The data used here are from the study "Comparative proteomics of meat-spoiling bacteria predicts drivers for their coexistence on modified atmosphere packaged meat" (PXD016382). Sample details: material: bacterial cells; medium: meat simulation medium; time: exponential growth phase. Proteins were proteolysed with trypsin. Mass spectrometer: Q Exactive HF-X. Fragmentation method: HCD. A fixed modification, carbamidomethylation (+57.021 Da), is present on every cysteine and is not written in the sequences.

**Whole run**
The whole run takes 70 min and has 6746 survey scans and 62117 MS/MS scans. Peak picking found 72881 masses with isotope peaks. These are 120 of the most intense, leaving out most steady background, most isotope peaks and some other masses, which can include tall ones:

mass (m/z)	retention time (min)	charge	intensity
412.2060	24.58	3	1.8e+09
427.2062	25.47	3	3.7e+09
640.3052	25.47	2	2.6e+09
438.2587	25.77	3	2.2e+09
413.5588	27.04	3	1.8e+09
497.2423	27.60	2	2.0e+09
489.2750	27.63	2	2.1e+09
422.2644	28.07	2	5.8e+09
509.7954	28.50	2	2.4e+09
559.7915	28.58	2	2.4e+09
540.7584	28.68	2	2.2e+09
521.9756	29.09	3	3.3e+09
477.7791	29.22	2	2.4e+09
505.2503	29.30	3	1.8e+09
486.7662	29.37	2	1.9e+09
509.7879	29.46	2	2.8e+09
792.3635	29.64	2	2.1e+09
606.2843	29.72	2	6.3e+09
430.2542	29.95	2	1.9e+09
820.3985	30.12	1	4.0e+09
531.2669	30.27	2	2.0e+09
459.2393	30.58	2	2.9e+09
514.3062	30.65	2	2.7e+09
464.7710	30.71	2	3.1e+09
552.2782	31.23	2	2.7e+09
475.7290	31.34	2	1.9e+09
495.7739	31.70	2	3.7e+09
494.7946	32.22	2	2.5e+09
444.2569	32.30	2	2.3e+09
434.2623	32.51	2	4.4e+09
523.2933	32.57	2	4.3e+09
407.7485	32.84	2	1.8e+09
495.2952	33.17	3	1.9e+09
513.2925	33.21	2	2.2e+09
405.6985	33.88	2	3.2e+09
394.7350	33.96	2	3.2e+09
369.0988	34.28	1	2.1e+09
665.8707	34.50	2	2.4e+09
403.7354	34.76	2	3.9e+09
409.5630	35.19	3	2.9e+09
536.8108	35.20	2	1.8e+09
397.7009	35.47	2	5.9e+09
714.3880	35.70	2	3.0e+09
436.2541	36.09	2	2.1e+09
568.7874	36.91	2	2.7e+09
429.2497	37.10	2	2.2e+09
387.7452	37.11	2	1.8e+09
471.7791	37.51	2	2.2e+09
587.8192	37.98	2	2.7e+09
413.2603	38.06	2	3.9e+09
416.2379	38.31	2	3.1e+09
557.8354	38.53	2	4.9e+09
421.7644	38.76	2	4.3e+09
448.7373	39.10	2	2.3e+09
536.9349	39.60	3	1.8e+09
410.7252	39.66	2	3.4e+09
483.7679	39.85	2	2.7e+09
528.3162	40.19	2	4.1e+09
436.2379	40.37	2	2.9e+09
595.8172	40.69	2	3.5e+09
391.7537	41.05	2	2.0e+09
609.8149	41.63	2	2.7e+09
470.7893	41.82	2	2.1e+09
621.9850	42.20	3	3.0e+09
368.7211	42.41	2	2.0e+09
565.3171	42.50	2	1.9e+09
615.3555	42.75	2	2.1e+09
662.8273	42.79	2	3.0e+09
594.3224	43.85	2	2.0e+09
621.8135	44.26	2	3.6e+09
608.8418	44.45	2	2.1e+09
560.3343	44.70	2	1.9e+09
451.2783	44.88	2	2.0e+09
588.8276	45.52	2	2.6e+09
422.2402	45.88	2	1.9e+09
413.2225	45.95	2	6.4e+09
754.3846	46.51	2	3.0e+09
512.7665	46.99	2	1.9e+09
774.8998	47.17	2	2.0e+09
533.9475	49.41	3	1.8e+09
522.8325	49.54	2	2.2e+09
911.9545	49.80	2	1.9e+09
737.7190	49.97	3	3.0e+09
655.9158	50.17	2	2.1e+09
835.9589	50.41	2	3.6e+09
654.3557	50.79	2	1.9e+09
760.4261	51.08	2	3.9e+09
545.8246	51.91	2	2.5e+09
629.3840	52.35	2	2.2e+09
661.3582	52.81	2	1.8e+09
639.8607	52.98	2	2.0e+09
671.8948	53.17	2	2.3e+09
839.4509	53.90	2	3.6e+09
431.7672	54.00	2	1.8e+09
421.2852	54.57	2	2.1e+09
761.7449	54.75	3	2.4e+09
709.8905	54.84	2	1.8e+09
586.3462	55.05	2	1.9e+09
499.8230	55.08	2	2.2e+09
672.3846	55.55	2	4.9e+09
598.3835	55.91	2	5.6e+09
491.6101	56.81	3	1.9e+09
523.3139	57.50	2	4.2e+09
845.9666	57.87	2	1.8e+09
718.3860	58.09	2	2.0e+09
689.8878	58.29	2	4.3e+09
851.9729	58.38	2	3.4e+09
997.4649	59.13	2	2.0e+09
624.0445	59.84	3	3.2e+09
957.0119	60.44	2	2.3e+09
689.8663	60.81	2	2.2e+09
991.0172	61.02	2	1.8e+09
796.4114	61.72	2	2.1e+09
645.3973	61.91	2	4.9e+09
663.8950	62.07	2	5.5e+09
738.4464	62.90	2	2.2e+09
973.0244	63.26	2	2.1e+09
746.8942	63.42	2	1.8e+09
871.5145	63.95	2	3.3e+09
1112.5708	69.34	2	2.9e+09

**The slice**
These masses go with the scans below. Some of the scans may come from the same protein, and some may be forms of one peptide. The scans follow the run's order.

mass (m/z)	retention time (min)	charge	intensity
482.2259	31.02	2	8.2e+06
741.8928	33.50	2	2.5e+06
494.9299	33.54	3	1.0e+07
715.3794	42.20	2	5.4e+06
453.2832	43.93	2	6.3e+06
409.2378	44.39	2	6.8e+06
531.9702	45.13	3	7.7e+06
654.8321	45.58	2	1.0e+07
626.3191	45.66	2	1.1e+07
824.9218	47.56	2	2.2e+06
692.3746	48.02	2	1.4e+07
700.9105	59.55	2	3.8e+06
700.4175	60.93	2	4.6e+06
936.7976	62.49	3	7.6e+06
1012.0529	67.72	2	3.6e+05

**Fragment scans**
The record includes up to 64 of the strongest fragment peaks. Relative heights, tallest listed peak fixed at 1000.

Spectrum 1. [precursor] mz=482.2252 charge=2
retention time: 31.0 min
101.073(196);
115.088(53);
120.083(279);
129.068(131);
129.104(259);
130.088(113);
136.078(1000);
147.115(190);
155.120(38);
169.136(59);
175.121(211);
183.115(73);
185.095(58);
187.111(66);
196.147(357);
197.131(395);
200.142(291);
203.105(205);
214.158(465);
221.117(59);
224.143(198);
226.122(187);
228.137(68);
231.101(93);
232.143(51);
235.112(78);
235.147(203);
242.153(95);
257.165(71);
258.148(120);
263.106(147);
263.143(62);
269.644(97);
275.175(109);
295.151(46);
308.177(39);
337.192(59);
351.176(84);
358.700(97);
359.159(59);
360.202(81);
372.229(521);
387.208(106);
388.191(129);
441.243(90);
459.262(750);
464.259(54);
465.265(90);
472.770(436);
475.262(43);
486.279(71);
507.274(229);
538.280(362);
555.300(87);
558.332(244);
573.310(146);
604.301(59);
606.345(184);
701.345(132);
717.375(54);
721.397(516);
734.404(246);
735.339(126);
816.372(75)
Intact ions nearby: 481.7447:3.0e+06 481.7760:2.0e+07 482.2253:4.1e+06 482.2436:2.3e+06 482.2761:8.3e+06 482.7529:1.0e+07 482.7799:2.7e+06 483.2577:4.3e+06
Possible identities:
1) FDYPHER	95%
Assigned peaks:
Imm-F	120.083
Imm-Y	136.078
y1	175.121
a2	235.112
b2	263.106
y4^2+	269.644
y5^2+	351.176
y4	538.280
y5	701.345
y6	816.372
Probable co-eluting peptide: QIYVSPQK, charge 2, m/z 481.78; its peaks: y1 147.115, b2 242.153, y2 275.175, y3 372.229, y4 459.262, y5 558.332, y6 721.397

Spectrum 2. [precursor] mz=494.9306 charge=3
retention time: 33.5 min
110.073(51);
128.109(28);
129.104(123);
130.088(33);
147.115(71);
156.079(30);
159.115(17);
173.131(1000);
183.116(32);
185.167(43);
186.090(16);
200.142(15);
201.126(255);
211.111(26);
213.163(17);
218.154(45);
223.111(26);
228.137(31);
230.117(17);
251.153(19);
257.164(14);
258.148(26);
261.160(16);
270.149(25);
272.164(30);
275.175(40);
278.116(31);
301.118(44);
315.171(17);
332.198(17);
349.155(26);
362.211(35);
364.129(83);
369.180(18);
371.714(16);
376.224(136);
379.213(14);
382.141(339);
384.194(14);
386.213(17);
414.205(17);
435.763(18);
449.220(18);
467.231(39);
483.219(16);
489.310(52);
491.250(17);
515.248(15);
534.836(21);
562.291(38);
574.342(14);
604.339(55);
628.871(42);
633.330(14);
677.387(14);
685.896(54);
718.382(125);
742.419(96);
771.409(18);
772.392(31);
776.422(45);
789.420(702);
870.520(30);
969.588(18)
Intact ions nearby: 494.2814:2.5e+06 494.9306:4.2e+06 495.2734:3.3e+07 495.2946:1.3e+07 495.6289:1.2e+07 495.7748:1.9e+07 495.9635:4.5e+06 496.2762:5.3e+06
Possible identities:
1) QLHIVNTDAETGGK	90%
Assigned peaks:
Imm-H	110.073
y1-18	129.104
y1-17	130.088
y1	147.115
y3	261.160
int. VNT	315.171
y4	362.211
b3	379.213
y5	491.250
y6	562.291
b5-17	574.342
Probable co-eluting peptide: SIANDITQK, charge 2, m/z 495.27; its peaks: b2 201.126, b3 272.164, y2 275.175, y3 376.224, y4 489.310, y5 604.339, y6 718.382, y7 789.420

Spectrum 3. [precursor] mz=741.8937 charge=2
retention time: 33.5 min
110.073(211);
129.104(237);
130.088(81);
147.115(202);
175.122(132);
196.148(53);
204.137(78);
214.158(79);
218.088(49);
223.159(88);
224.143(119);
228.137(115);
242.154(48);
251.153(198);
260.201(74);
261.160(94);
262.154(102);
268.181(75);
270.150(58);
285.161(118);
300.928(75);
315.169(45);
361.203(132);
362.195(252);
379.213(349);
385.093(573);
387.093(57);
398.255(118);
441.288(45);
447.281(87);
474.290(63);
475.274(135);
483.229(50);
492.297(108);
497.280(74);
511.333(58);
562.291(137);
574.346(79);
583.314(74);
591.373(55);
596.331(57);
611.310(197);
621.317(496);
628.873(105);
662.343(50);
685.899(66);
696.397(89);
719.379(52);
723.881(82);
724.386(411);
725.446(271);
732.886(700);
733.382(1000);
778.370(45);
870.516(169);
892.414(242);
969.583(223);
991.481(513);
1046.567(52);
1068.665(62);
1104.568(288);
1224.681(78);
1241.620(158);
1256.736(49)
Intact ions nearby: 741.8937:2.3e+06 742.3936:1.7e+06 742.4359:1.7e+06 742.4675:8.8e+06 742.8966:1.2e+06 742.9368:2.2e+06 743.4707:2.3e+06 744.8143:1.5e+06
Same neutral mass as scan 2, at another charge and at about the same time. The peaks in common include scan 2's b3, y1, y3 and y6.
Possible identities:
1) QLHIVNTDAETGGK	99%
Assigned peaks:
Imm-H	110.073
y1-18	129.104
y1-17	130.088
y1	147.115
y2	204.137
a2	214.158
int. LH-28	223.159
b2-18	224.143
b2	242.154
int. LH	251.153
y3	261.160
b3-18	361.203
b3	379.213
b4-18	474.290
b4-17	475.274
b4	492.297
y6	562.291
b5-17	574.346
b5	591.373
y12^2+	621.317
parent-18^2+	732.886
parent-17^2+	733.382
y8	778.370
y9	892.414
y10	991.481
y11	1104.568
y12	1241.620
Probable co-eluting peptide: LNSTVVKPANEAIK, charge 2, m/z 742.44; its peaks: b2 228.137, y2 260.201, b3 315.169, y8 870.516, y9 969.583, b12 1224.681, y12 1256.736

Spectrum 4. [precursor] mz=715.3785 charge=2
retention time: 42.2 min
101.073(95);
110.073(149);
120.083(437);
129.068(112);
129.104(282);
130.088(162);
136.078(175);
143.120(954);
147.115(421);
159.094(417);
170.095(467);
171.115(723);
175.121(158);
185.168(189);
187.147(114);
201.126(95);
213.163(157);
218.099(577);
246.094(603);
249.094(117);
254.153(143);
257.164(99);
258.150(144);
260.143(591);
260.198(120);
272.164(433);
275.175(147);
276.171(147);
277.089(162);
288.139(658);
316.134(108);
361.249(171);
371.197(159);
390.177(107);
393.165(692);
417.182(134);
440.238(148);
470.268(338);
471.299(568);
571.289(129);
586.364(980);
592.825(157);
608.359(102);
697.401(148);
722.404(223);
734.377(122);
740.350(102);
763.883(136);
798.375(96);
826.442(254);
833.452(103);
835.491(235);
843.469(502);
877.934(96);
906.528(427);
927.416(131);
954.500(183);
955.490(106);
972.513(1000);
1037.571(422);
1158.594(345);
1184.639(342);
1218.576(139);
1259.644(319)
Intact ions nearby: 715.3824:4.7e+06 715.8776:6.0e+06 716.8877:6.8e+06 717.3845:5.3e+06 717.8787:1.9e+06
Possible identities:
1) AVTWEQEPQTLK	99%
Assigned peaks:
Imm-Q	101.073
y1-18	129.104
y1-17	130.088
a2	143.120
y1	147.115
Imm-W	159.094
b2	171.115
int. VT	201.126
b3-18	254.153
int. TW-28	260.143
y2	260.198
b3	272.164
int. TW	288.139
int. WE	316.134
y3	361.249
int. TWE	417.182
b4-18	440.238
y4-18	471.299
y9-17^2+	571.289
y5	586.364
y6-18	697.401
y7-17	826.442
y7	843.469
y8-18	954.500
y8-17	955.490
y8	972.513
y9	1158.594
y10	1259.644
Probable co-eluting peptide: NMFMAINHPVQK, charge 2, m/z 715.37; its peaks: b2 246.094, y2 275.175, b3 393.165, y5 608.359, y6 722.404, y7 835.491, y8 906.528, y9 1037.571, y10 1184.639

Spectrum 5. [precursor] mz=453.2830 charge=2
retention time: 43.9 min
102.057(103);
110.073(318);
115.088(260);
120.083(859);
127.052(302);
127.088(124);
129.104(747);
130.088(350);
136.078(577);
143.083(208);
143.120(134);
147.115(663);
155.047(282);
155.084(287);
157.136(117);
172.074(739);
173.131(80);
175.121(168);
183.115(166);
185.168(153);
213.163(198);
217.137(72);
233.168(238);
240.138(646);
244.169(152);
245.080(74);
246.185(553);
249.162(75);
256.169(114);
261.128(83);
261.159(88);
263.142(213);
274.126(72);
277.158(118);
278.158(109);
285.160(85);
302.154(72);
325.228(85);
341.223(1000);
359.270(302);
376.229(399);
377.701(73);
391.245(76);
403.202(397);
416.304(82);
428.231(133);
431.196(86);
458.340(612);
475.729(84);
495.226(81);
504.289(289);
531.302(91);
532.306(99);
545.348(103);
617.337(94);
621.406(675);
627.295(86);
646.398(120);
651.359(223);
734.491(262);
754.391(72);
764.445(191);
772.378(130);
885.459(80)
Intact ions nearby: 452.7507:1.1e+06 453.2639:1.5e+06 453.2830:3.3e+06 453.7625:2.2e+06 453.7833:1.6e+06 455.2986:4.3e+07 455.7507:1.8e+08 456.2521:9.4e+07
Possible identities:
1) GNIYVIVK	99%
Assigned peaks:
y1-18	129.104
y1-17	130.088
Imm-Y	136.078
y1	147.115
b2-17	155.047
b2	172.074
y2	246.185
b3	285.160
y3	359.270
int. IYV	376.229
b4-17	431.196
y4	458.340
y5	621.406
y6	734.491
Probable co-eluting peptide: AALFYPPK, charge 2, m/z 453.76; its peaks: b2 143.083, y2 244.169, b3 256.169, y3 341.223, y4 504.289, y5 651.359, y6 764.445

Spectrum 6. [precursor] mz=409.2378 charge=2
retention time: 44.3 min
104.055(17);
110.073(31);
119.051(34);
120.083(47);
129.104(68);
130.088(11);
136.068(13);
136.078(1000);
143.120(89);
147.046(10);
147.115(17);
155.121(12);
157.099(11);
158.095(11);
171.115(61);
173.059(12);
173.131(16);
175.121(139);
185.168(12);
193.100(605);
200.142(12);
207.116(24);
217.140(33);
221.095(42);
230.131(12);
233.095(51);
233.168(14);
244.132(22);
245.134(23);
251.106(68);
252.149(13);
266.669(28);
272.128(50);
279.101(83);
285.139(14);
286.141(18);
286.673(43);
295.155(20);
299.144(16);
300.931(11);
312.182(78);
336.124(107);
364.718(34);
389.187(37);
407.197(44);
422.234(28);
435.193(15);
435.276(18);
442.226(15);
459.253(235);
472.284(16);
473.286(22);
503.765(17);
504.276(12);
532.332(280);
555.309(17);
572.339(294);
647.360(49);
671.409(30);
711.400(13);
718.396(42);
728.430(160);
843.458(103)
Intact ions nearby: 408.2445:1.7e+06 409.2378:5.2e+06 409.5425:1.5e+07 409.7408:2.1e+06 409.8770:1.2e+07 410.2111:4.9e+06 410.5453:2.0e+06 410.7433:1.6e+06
Possible identities:
1) VADPFLR	99%
Assigned peaks:
Imm-F	120.083
a2	143.120
y1-17	158.095
b2	171.115
y1	175.121
y4^2+	266.669
b3	286.141
y3	435.276
y4	532.332
y5	647.360
y6	718.396
Probable co-eluting peptide: GYYDGVIFHR, charge 3, m/z 409.54; its peaks: b2 221.095, y2 312.182, y3 459.253, y4 572.339, y5 671.409, y6 728.430, y7 843.458

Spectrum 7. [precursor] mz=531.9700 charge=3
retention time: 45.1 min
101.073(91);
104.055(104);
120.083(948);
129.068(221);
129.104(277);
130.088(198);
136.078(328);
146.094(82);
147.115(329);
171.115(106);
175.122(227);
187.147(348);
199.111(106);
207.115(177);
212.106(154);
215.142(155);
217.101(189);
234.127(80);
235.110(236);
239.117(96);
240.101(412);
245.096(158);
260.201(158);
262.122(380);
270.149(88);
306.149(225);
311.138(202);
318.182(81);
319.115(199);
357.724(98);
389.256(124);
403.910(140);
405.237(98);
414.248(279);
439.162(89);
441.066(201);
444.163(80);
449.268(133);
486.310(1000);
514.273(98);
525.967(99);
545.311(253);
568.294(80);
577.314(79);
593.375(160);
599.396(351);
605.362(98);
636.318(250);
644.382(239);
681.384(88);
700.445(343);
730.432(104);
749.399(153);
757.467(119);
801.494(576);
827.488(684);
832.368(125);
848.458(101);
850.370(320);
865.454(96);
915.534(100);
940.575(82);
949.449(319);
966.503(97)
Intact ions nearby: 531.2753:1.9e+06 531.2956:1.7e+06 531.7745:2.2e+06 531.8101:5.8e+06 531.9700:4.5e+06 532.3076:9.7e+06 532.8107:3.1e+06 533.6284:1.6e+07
Possible identities:
1) QQAGPTALPHGLYLK	99%
Assigned peaks:
a1	101.073
y1-18	129.104
y1-17	130.088
Imm-Y	136.078
y1	147.115
b2-18	239.117
b2-17	240.101
y2	260.201
int. PTA	270.149
b3-17	311.138
y7^2+	414.248
parent-18^3+	525.967
int. PHGLY	568.294
b12-18^2+	577.314
y5	593.375
y11^2+	605.362
b7-18	636.318
int. PHGLYL	681.384
y6	730.432
b8-18	749.399
y7	827.488
y8	940.575

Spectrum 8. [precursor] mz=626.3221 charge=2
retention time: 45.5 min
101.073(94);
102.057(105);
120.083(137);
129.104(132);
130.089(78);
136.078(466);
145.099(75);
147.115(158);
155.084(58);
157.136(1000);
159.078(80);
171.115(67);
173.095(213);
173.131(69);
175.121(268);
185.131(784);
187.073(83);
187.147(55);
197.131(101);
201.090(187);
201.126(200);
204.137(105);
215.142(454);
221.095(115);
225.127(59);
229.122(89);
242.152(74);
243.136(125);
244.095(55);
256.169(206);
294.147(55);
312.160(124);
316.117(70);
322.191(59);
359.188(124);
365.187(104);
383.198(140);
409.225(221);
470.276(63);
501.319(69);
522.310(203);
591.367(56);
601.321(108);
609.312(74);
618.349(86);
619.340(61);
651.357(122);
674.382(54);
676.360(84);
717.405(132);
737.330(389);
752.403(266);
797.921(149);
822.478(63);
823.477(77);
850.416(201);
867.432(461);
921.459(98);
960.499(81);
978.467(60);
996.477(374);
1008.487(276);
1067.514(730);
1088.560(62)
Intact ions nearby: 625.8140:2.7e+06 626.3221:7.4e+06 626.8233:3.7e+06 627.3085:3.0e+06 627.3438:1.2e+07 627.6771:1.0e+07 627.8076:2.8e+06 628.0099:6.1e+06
Possible identities:
1) ALAEDTEISFR	99%
Assigned peaks:
Imm-E	102.057
Imm-F	120.083
a2	157.136
int. AE-28	173.095
int. IS-28	173.131
y1	175.121
b2	185.131
int. AE	201.090
int. IS	201.126
int. EI-28	215.142
int. EI-18	225.127
int. EI	243.136
b3	256.169
int. AED	316.117
y2	322.191
y3	409.225
y4	522.310
y5	651.357
y6	752.403
y7	867.432
y8-18	978.467
y8	996.477
y9	1067.514

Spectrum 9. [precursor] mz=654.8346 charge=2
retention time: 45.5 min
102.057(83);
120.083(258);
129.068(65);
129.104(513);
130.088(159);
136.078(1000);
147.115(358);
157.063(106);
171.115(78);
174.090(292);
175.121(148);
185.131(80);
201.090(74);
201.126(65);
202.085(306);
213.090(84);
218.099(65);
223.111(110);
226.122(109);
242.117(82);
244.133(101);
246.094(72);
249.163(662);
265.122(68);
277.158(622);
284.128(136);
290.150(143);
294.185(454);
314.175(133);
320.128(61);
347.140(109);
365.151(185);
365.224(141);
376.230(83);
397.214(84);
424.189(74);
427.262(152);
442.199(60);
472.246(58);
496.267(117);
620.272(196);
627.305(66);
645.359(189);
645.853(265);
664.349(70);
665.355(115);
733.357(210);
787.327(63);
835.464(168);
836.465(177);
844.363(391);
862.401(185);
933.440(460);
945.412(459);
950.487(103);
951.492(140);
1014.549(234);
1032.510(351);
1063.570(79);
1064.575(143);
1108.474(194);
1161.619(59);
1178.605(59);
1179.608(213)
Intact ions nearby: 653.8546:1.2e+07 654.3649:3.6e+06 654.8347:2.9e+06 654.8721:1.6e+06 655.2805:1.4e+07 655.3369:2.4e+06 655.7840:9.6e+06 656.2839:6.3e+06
Possible identities:
1) YLVAELTNDDR	99%
Assigned peaks:
Imm-E	102.057
Imm-Y	136.078
y1	175.121
a2	249.163
b2	277.158
y2	290.150
int. AEL	314.175
b3	376.230
y5	620.272
y6	733.357
y7	862.401
y8	933.440
y9	1032.510
Probable co-eluting peptide: NSYTGCMMAFK, charge 2, m/z 655.28; its peaks: y1 147.115, b2 202.085, y2 294.185, b3 365.151, y3 365.224, y4 496.267, y5 627.305, y7 844.363, y8 945.412, y9 1108.474

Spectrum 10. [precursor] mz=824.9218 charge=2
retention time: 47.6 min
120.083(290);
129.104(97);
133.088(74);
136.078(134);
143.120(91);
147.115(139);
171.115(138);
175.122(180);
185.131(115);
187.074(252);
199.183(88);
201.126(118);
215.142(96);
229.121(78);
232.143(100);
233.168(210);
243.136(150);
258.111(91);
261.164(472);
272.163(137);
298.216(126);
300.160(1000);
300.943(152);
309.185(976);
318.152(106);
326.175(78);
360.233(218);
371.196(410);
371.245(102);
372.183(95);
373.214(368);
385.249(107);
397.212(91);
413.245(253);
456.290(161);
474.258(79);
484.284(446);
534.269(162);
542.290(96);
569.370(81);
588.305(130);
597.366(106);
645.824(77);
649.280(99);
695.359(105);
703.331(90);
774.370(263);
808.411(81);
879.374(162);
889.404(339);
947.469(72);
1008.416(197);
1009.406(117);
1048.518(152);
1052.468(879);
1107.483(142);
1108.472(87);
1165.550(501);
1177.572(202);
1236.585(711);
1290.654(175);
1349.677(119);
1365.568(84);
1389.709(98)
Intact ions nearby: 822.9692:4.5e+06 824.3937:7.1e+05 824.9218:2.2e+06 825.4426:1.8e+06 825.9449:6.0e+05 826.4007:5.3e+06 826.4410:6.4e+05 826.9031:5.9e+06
Possible identities:
1) GEIIAIYDADNTPEK	99%
Assigned peaks:
y1-18	129.104
Imm-Y	136.078
y1	147.115
int. IA	185.131
b2	187.074
int. EI-28	215.142
int. EI	243.136
a3	272.163
int. IIA	298.216
b3	300.160
y3	373.214
a4	385.249
b4	413.245
a5	456.290
y4	474.258
b5	484.284
a6	569.370
y5	588.305
b6	597.366
y6	703.331
y7	774.370
y8	889.404
y9	1052.468
y10	1165.550
y11	1236.585
y12	1349.677
Probable co-eluting peptide: AVIEEVETEMNGDGR, charge 2, m/z 824.89; its peaks: b2 171.115, y1 175.122, y2 232.143, b5 542.290, y6 649.280, y8 879.374, y9 1008.416, y10 1107.483

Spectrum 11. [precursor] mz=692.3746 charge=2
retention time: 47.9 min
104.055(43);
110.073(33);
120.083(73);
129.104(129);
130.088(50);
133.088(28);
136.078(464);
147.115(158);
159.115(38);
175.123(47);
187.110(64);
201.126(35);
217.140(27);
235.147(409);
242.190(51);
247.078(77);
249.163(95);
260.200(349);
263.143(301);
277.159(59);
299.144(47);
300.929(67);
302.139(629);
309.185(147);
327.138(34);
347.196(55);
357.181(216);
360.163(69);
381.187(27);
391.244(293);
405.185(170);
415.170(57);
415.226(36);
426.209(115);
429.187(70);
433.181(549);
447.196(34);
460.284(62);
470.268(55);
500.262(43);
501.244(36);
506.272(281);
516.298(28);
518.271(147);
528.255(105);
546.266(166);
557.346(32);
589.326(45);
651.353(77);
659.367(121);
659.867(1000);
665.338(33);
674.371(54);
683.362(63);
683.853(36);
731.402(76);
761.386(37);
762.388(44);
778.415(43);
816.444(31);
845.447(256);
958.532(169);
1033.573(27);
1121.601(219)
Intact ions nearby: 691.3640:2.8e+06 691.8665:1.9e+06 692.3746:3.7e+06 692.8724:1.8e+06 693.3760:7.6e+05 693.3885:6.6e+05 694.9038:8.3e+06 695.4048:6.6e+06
Possible identities:
1) VYYLNAAEIAEK	99%
Assigned peaks:
y1-18	129.104
y1-17	130.088
Imm-Y	136.078
y1	147.115
a2	235.147
b2	263.143
y3	347.196
b3	426.209
y4	460.284
y5	589.326
parent-18^2+	683.362
parent-17^2+	683.853
y7	731.402
y8	845.447
y9	958.532
y10	1121.601

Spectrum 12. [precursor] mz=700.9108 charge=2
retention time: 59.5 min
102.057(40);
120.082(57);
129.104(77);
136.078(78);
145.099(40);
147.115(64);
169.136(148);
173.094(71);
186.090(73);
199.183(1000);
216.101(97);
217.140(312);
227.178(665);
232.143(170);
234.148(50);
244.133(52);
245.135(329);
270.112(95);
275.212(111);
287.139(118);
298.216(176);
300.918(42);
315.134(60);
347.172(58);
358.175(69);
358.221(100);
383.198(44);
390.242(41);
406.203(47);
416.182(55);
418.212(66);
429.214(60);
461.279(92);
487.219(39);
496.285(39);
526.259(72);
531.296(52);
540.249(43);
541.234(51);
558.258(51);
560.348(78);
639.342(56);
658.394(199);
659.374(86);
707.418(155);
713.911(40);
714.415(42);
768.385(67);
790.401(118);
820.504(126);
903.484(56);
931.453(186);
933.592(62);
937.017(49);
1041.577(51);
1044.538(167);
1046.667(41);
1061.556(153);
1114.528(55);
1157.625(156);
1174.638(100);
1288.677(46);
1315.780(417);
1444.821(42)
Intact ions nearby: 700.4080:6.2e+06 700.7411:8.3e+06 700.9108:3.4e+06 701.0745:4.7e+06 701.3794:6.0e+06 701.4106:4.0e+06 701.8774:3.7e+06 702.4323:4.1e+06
Possible identities:
1) ILIGTLMQIAN[+0.9840]GR	99%
Assigned peaks:
a2	199.183
b2	227.178
y2	232.143
y3	347.172
y4	418.212
y5	531.296
y7	790.401
y8	903.484
y10	1061.556
y11	1174.638

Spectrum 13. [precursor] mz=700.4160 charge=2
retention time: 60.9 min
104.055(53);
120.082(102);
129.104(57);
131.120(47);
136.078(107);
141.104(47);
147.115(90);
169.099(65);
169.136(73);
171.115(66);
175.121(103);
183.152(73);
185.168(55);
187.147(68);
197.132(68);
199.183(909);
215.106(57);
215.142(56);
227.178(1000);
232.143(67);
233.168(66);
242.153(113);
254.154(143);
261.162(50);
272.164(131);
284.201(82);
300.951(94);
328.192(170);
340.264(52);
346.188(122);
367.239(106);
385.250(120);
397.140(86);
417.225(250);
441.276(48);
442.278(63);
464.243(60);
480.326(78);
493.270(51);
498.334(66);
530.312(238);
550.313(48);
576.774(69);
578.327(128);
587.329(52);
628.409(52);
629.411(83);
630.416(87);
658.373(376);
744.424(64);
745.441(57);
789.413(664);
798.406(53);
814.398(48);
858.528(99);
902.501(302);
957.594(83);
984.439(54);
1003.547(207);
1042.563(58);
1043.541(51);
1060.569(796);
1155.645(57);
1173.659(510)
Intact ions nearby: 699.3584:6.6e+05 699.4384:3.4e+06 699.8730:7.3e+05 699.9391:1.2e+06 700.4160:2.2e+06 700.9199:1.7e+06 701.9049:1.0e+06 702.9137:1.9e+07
Compared with scan 12, the neutral mass is about 0.99 Da lighter. Recurring here: that scan's b2 and y2. Moved by the same mass: scan 12's y3 to 346.188, y4 to 417.225, y5 to 530.312, y7 to 789.413, y8 to 902.501.
Possible identities:
1) ILIGTLMQIANGR	99%
Assigned peaks:
Imm-M	104.055
int. IG	171.115
y1	175.121
int. TL-28	187.147
int. TL-18	197.132
a2	199.183
int. TL	215.142
b2	227.178
y2	232.143
int. QI	242.153
int. IGT-18	254.154
int. IGT	272.164
int. LIG	284.201
b3	340.264
y3	346.188
int. LIGT	385.250
y4	417.225
b5-18	480.326
y9-18^2+	493.270
b5	498.334
y5	530.312
y11-18^2+	578.327
y11^2+	587.329
y6	658.373
y7	789.413
y8	902.501
y9	1003.547
y10-18	1042.563
y10-17	1043.541
y10	1060.569
y11-18	1155.645
y11	1173.659

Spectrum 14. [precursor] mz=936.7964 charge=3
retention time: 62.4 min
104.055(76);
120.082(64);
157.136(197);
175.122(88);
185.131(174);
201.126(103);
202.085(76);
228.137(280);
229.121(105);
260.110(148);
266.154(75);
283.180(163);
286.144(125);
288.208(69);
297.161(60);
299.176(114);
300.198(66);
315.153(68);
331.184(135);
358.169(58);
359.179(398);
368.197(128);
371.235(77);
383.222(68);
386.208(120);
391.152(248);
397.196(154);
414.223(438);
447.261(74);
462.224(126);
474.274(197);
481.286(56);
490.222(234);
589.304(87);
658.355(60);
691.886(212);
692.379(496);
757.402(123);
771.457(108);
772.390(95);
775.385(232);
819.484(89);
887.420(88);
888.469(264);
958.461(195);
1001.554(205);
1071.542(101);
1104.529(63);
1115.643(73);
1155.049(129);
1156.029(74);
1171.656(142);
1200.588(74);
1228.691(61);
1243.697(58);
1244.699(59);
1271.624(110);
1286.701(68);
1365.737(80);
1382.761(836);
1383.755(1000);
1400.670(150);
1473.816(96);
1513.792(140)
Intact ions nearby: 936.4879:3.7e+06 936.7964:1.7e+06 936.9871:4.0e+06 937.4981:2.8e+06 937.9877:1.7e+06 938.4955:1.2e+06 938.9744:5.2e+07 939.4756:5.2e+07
Possible identities:
1) ALNSLTTDEMAFIEAEIADNQFHAR with an M+1 precursor	99%
Assigned peaks:
Imm-M	104.055
Imm-F	120.082
a2	157.136
y1	175.122
b2	185.131
b3	299.176
b4-18	368.197
y3	383.222
b4	386.208
b5-18	481.286
y5	658.355
y6	772.390
y7	887.420
y8	958.461
y9	1071.542
y19^2+	1104.529
y20^2+	1155.049
y10	1200.588
y11	1271.624
y12	1400.670

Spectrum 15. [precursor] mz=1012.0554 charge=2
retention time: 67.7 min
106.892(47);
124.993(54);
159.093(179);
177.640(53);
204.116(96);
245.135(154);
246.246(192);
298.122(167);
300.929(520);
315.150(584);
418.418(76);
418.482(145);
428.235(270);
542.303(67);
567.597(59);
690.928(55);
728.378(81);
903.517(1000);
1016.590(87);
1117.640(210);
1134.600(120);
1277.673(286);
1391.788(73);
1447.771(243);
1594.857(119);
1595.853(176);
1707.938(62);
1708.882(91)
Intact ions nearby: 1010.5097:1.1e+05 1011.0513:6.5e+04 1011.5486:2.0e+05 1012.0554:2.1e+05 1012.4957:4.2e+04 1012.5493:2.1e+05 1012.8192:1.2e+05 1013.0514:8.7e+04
Possible identities:
1) WQLFGLCTIPGTNFIVR with an M+1 precursor	90%
Assigned peaks:
Imm-W	159.093
b2-17	298.122
b2	315.150
b3	428.235
b6-17	728.378
y8	903.517
y9	1016.590
y10	1117.640
y11	1277.673
y13	1447.771
y14	1594.857
y14 isotope	1595.853
y15	1707.938

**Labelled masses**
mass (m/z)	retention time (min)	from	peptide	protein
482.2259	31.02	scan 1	FDYPHER	Glycosyl transferase family 2 (A0A7Z8CZJ1)
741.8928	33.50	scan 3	QLHIVNTDAETGGK	Glycosyl transferase family 2 (A0A7Z8CZJ1)
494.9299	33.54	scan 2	QLHIVNTDAETGGK	Glycosyl transferase family 2 (A0A7Z8CZJ1)
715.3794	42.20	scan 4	AVTWEQEPQTLK	Glycosyl transferase family 2 (A0A7Z8CZJ1)
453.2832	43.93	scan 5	GNIYVIVK	Glycosyl transferase family 2 (A0A7Z8CZJ1)
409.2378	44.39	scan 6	VADPFLR	truA
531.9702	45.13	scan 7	QQAGPTALPHGLYLK	truA
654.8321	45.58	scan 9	YLVAELTNDDR	Glycosyl transferase family 2 (A0A7Z8CZJ1)
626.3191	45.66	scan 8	ALAEDTEISFR	Glycosyl transferase family 2 (A0A7Z8CZJ1)
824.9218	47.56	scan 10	GEIIAIYDADNTPEK	Glycosyl transferase family 2 (A0A7Z8CZJ1)
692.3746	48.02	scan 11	VYYLNAAEIAEK	a variant or close relative of truA
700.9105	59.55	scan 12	ILIGTLMQIAN[+0.9840]GR	truA
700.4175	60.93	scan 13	ILIGTLMQIANGR	truA
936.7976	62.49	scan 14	ALNSLTTDEMAFIEAEIADNQFHAR with an M+1 precursor	truA
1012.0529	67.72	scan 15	WQLFGLCTIPGTNFIVR with an M+1 precursor	Glycosyl transferase family 2 (A0A7Z8CZJ1)

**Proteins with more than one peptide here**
- Scans 1, 2, 3, 4, 5, 8, 9, 10 and 15: 8 peptides of Glycosyl transferase family 2 (CKN69_04580, A0A7Z8CZJ1). These scans cover residues 74-80, 109-122, 137-151, 156-166, 204-220, 234-244, 258-269 and 281-288 of its 416 residues.
- Scans 6, 7, 11, 12, 13 and 14: 5 peptides of tRNA pseudouridine synthase A (truA, A0A2R7ZU35) or of its close relatives.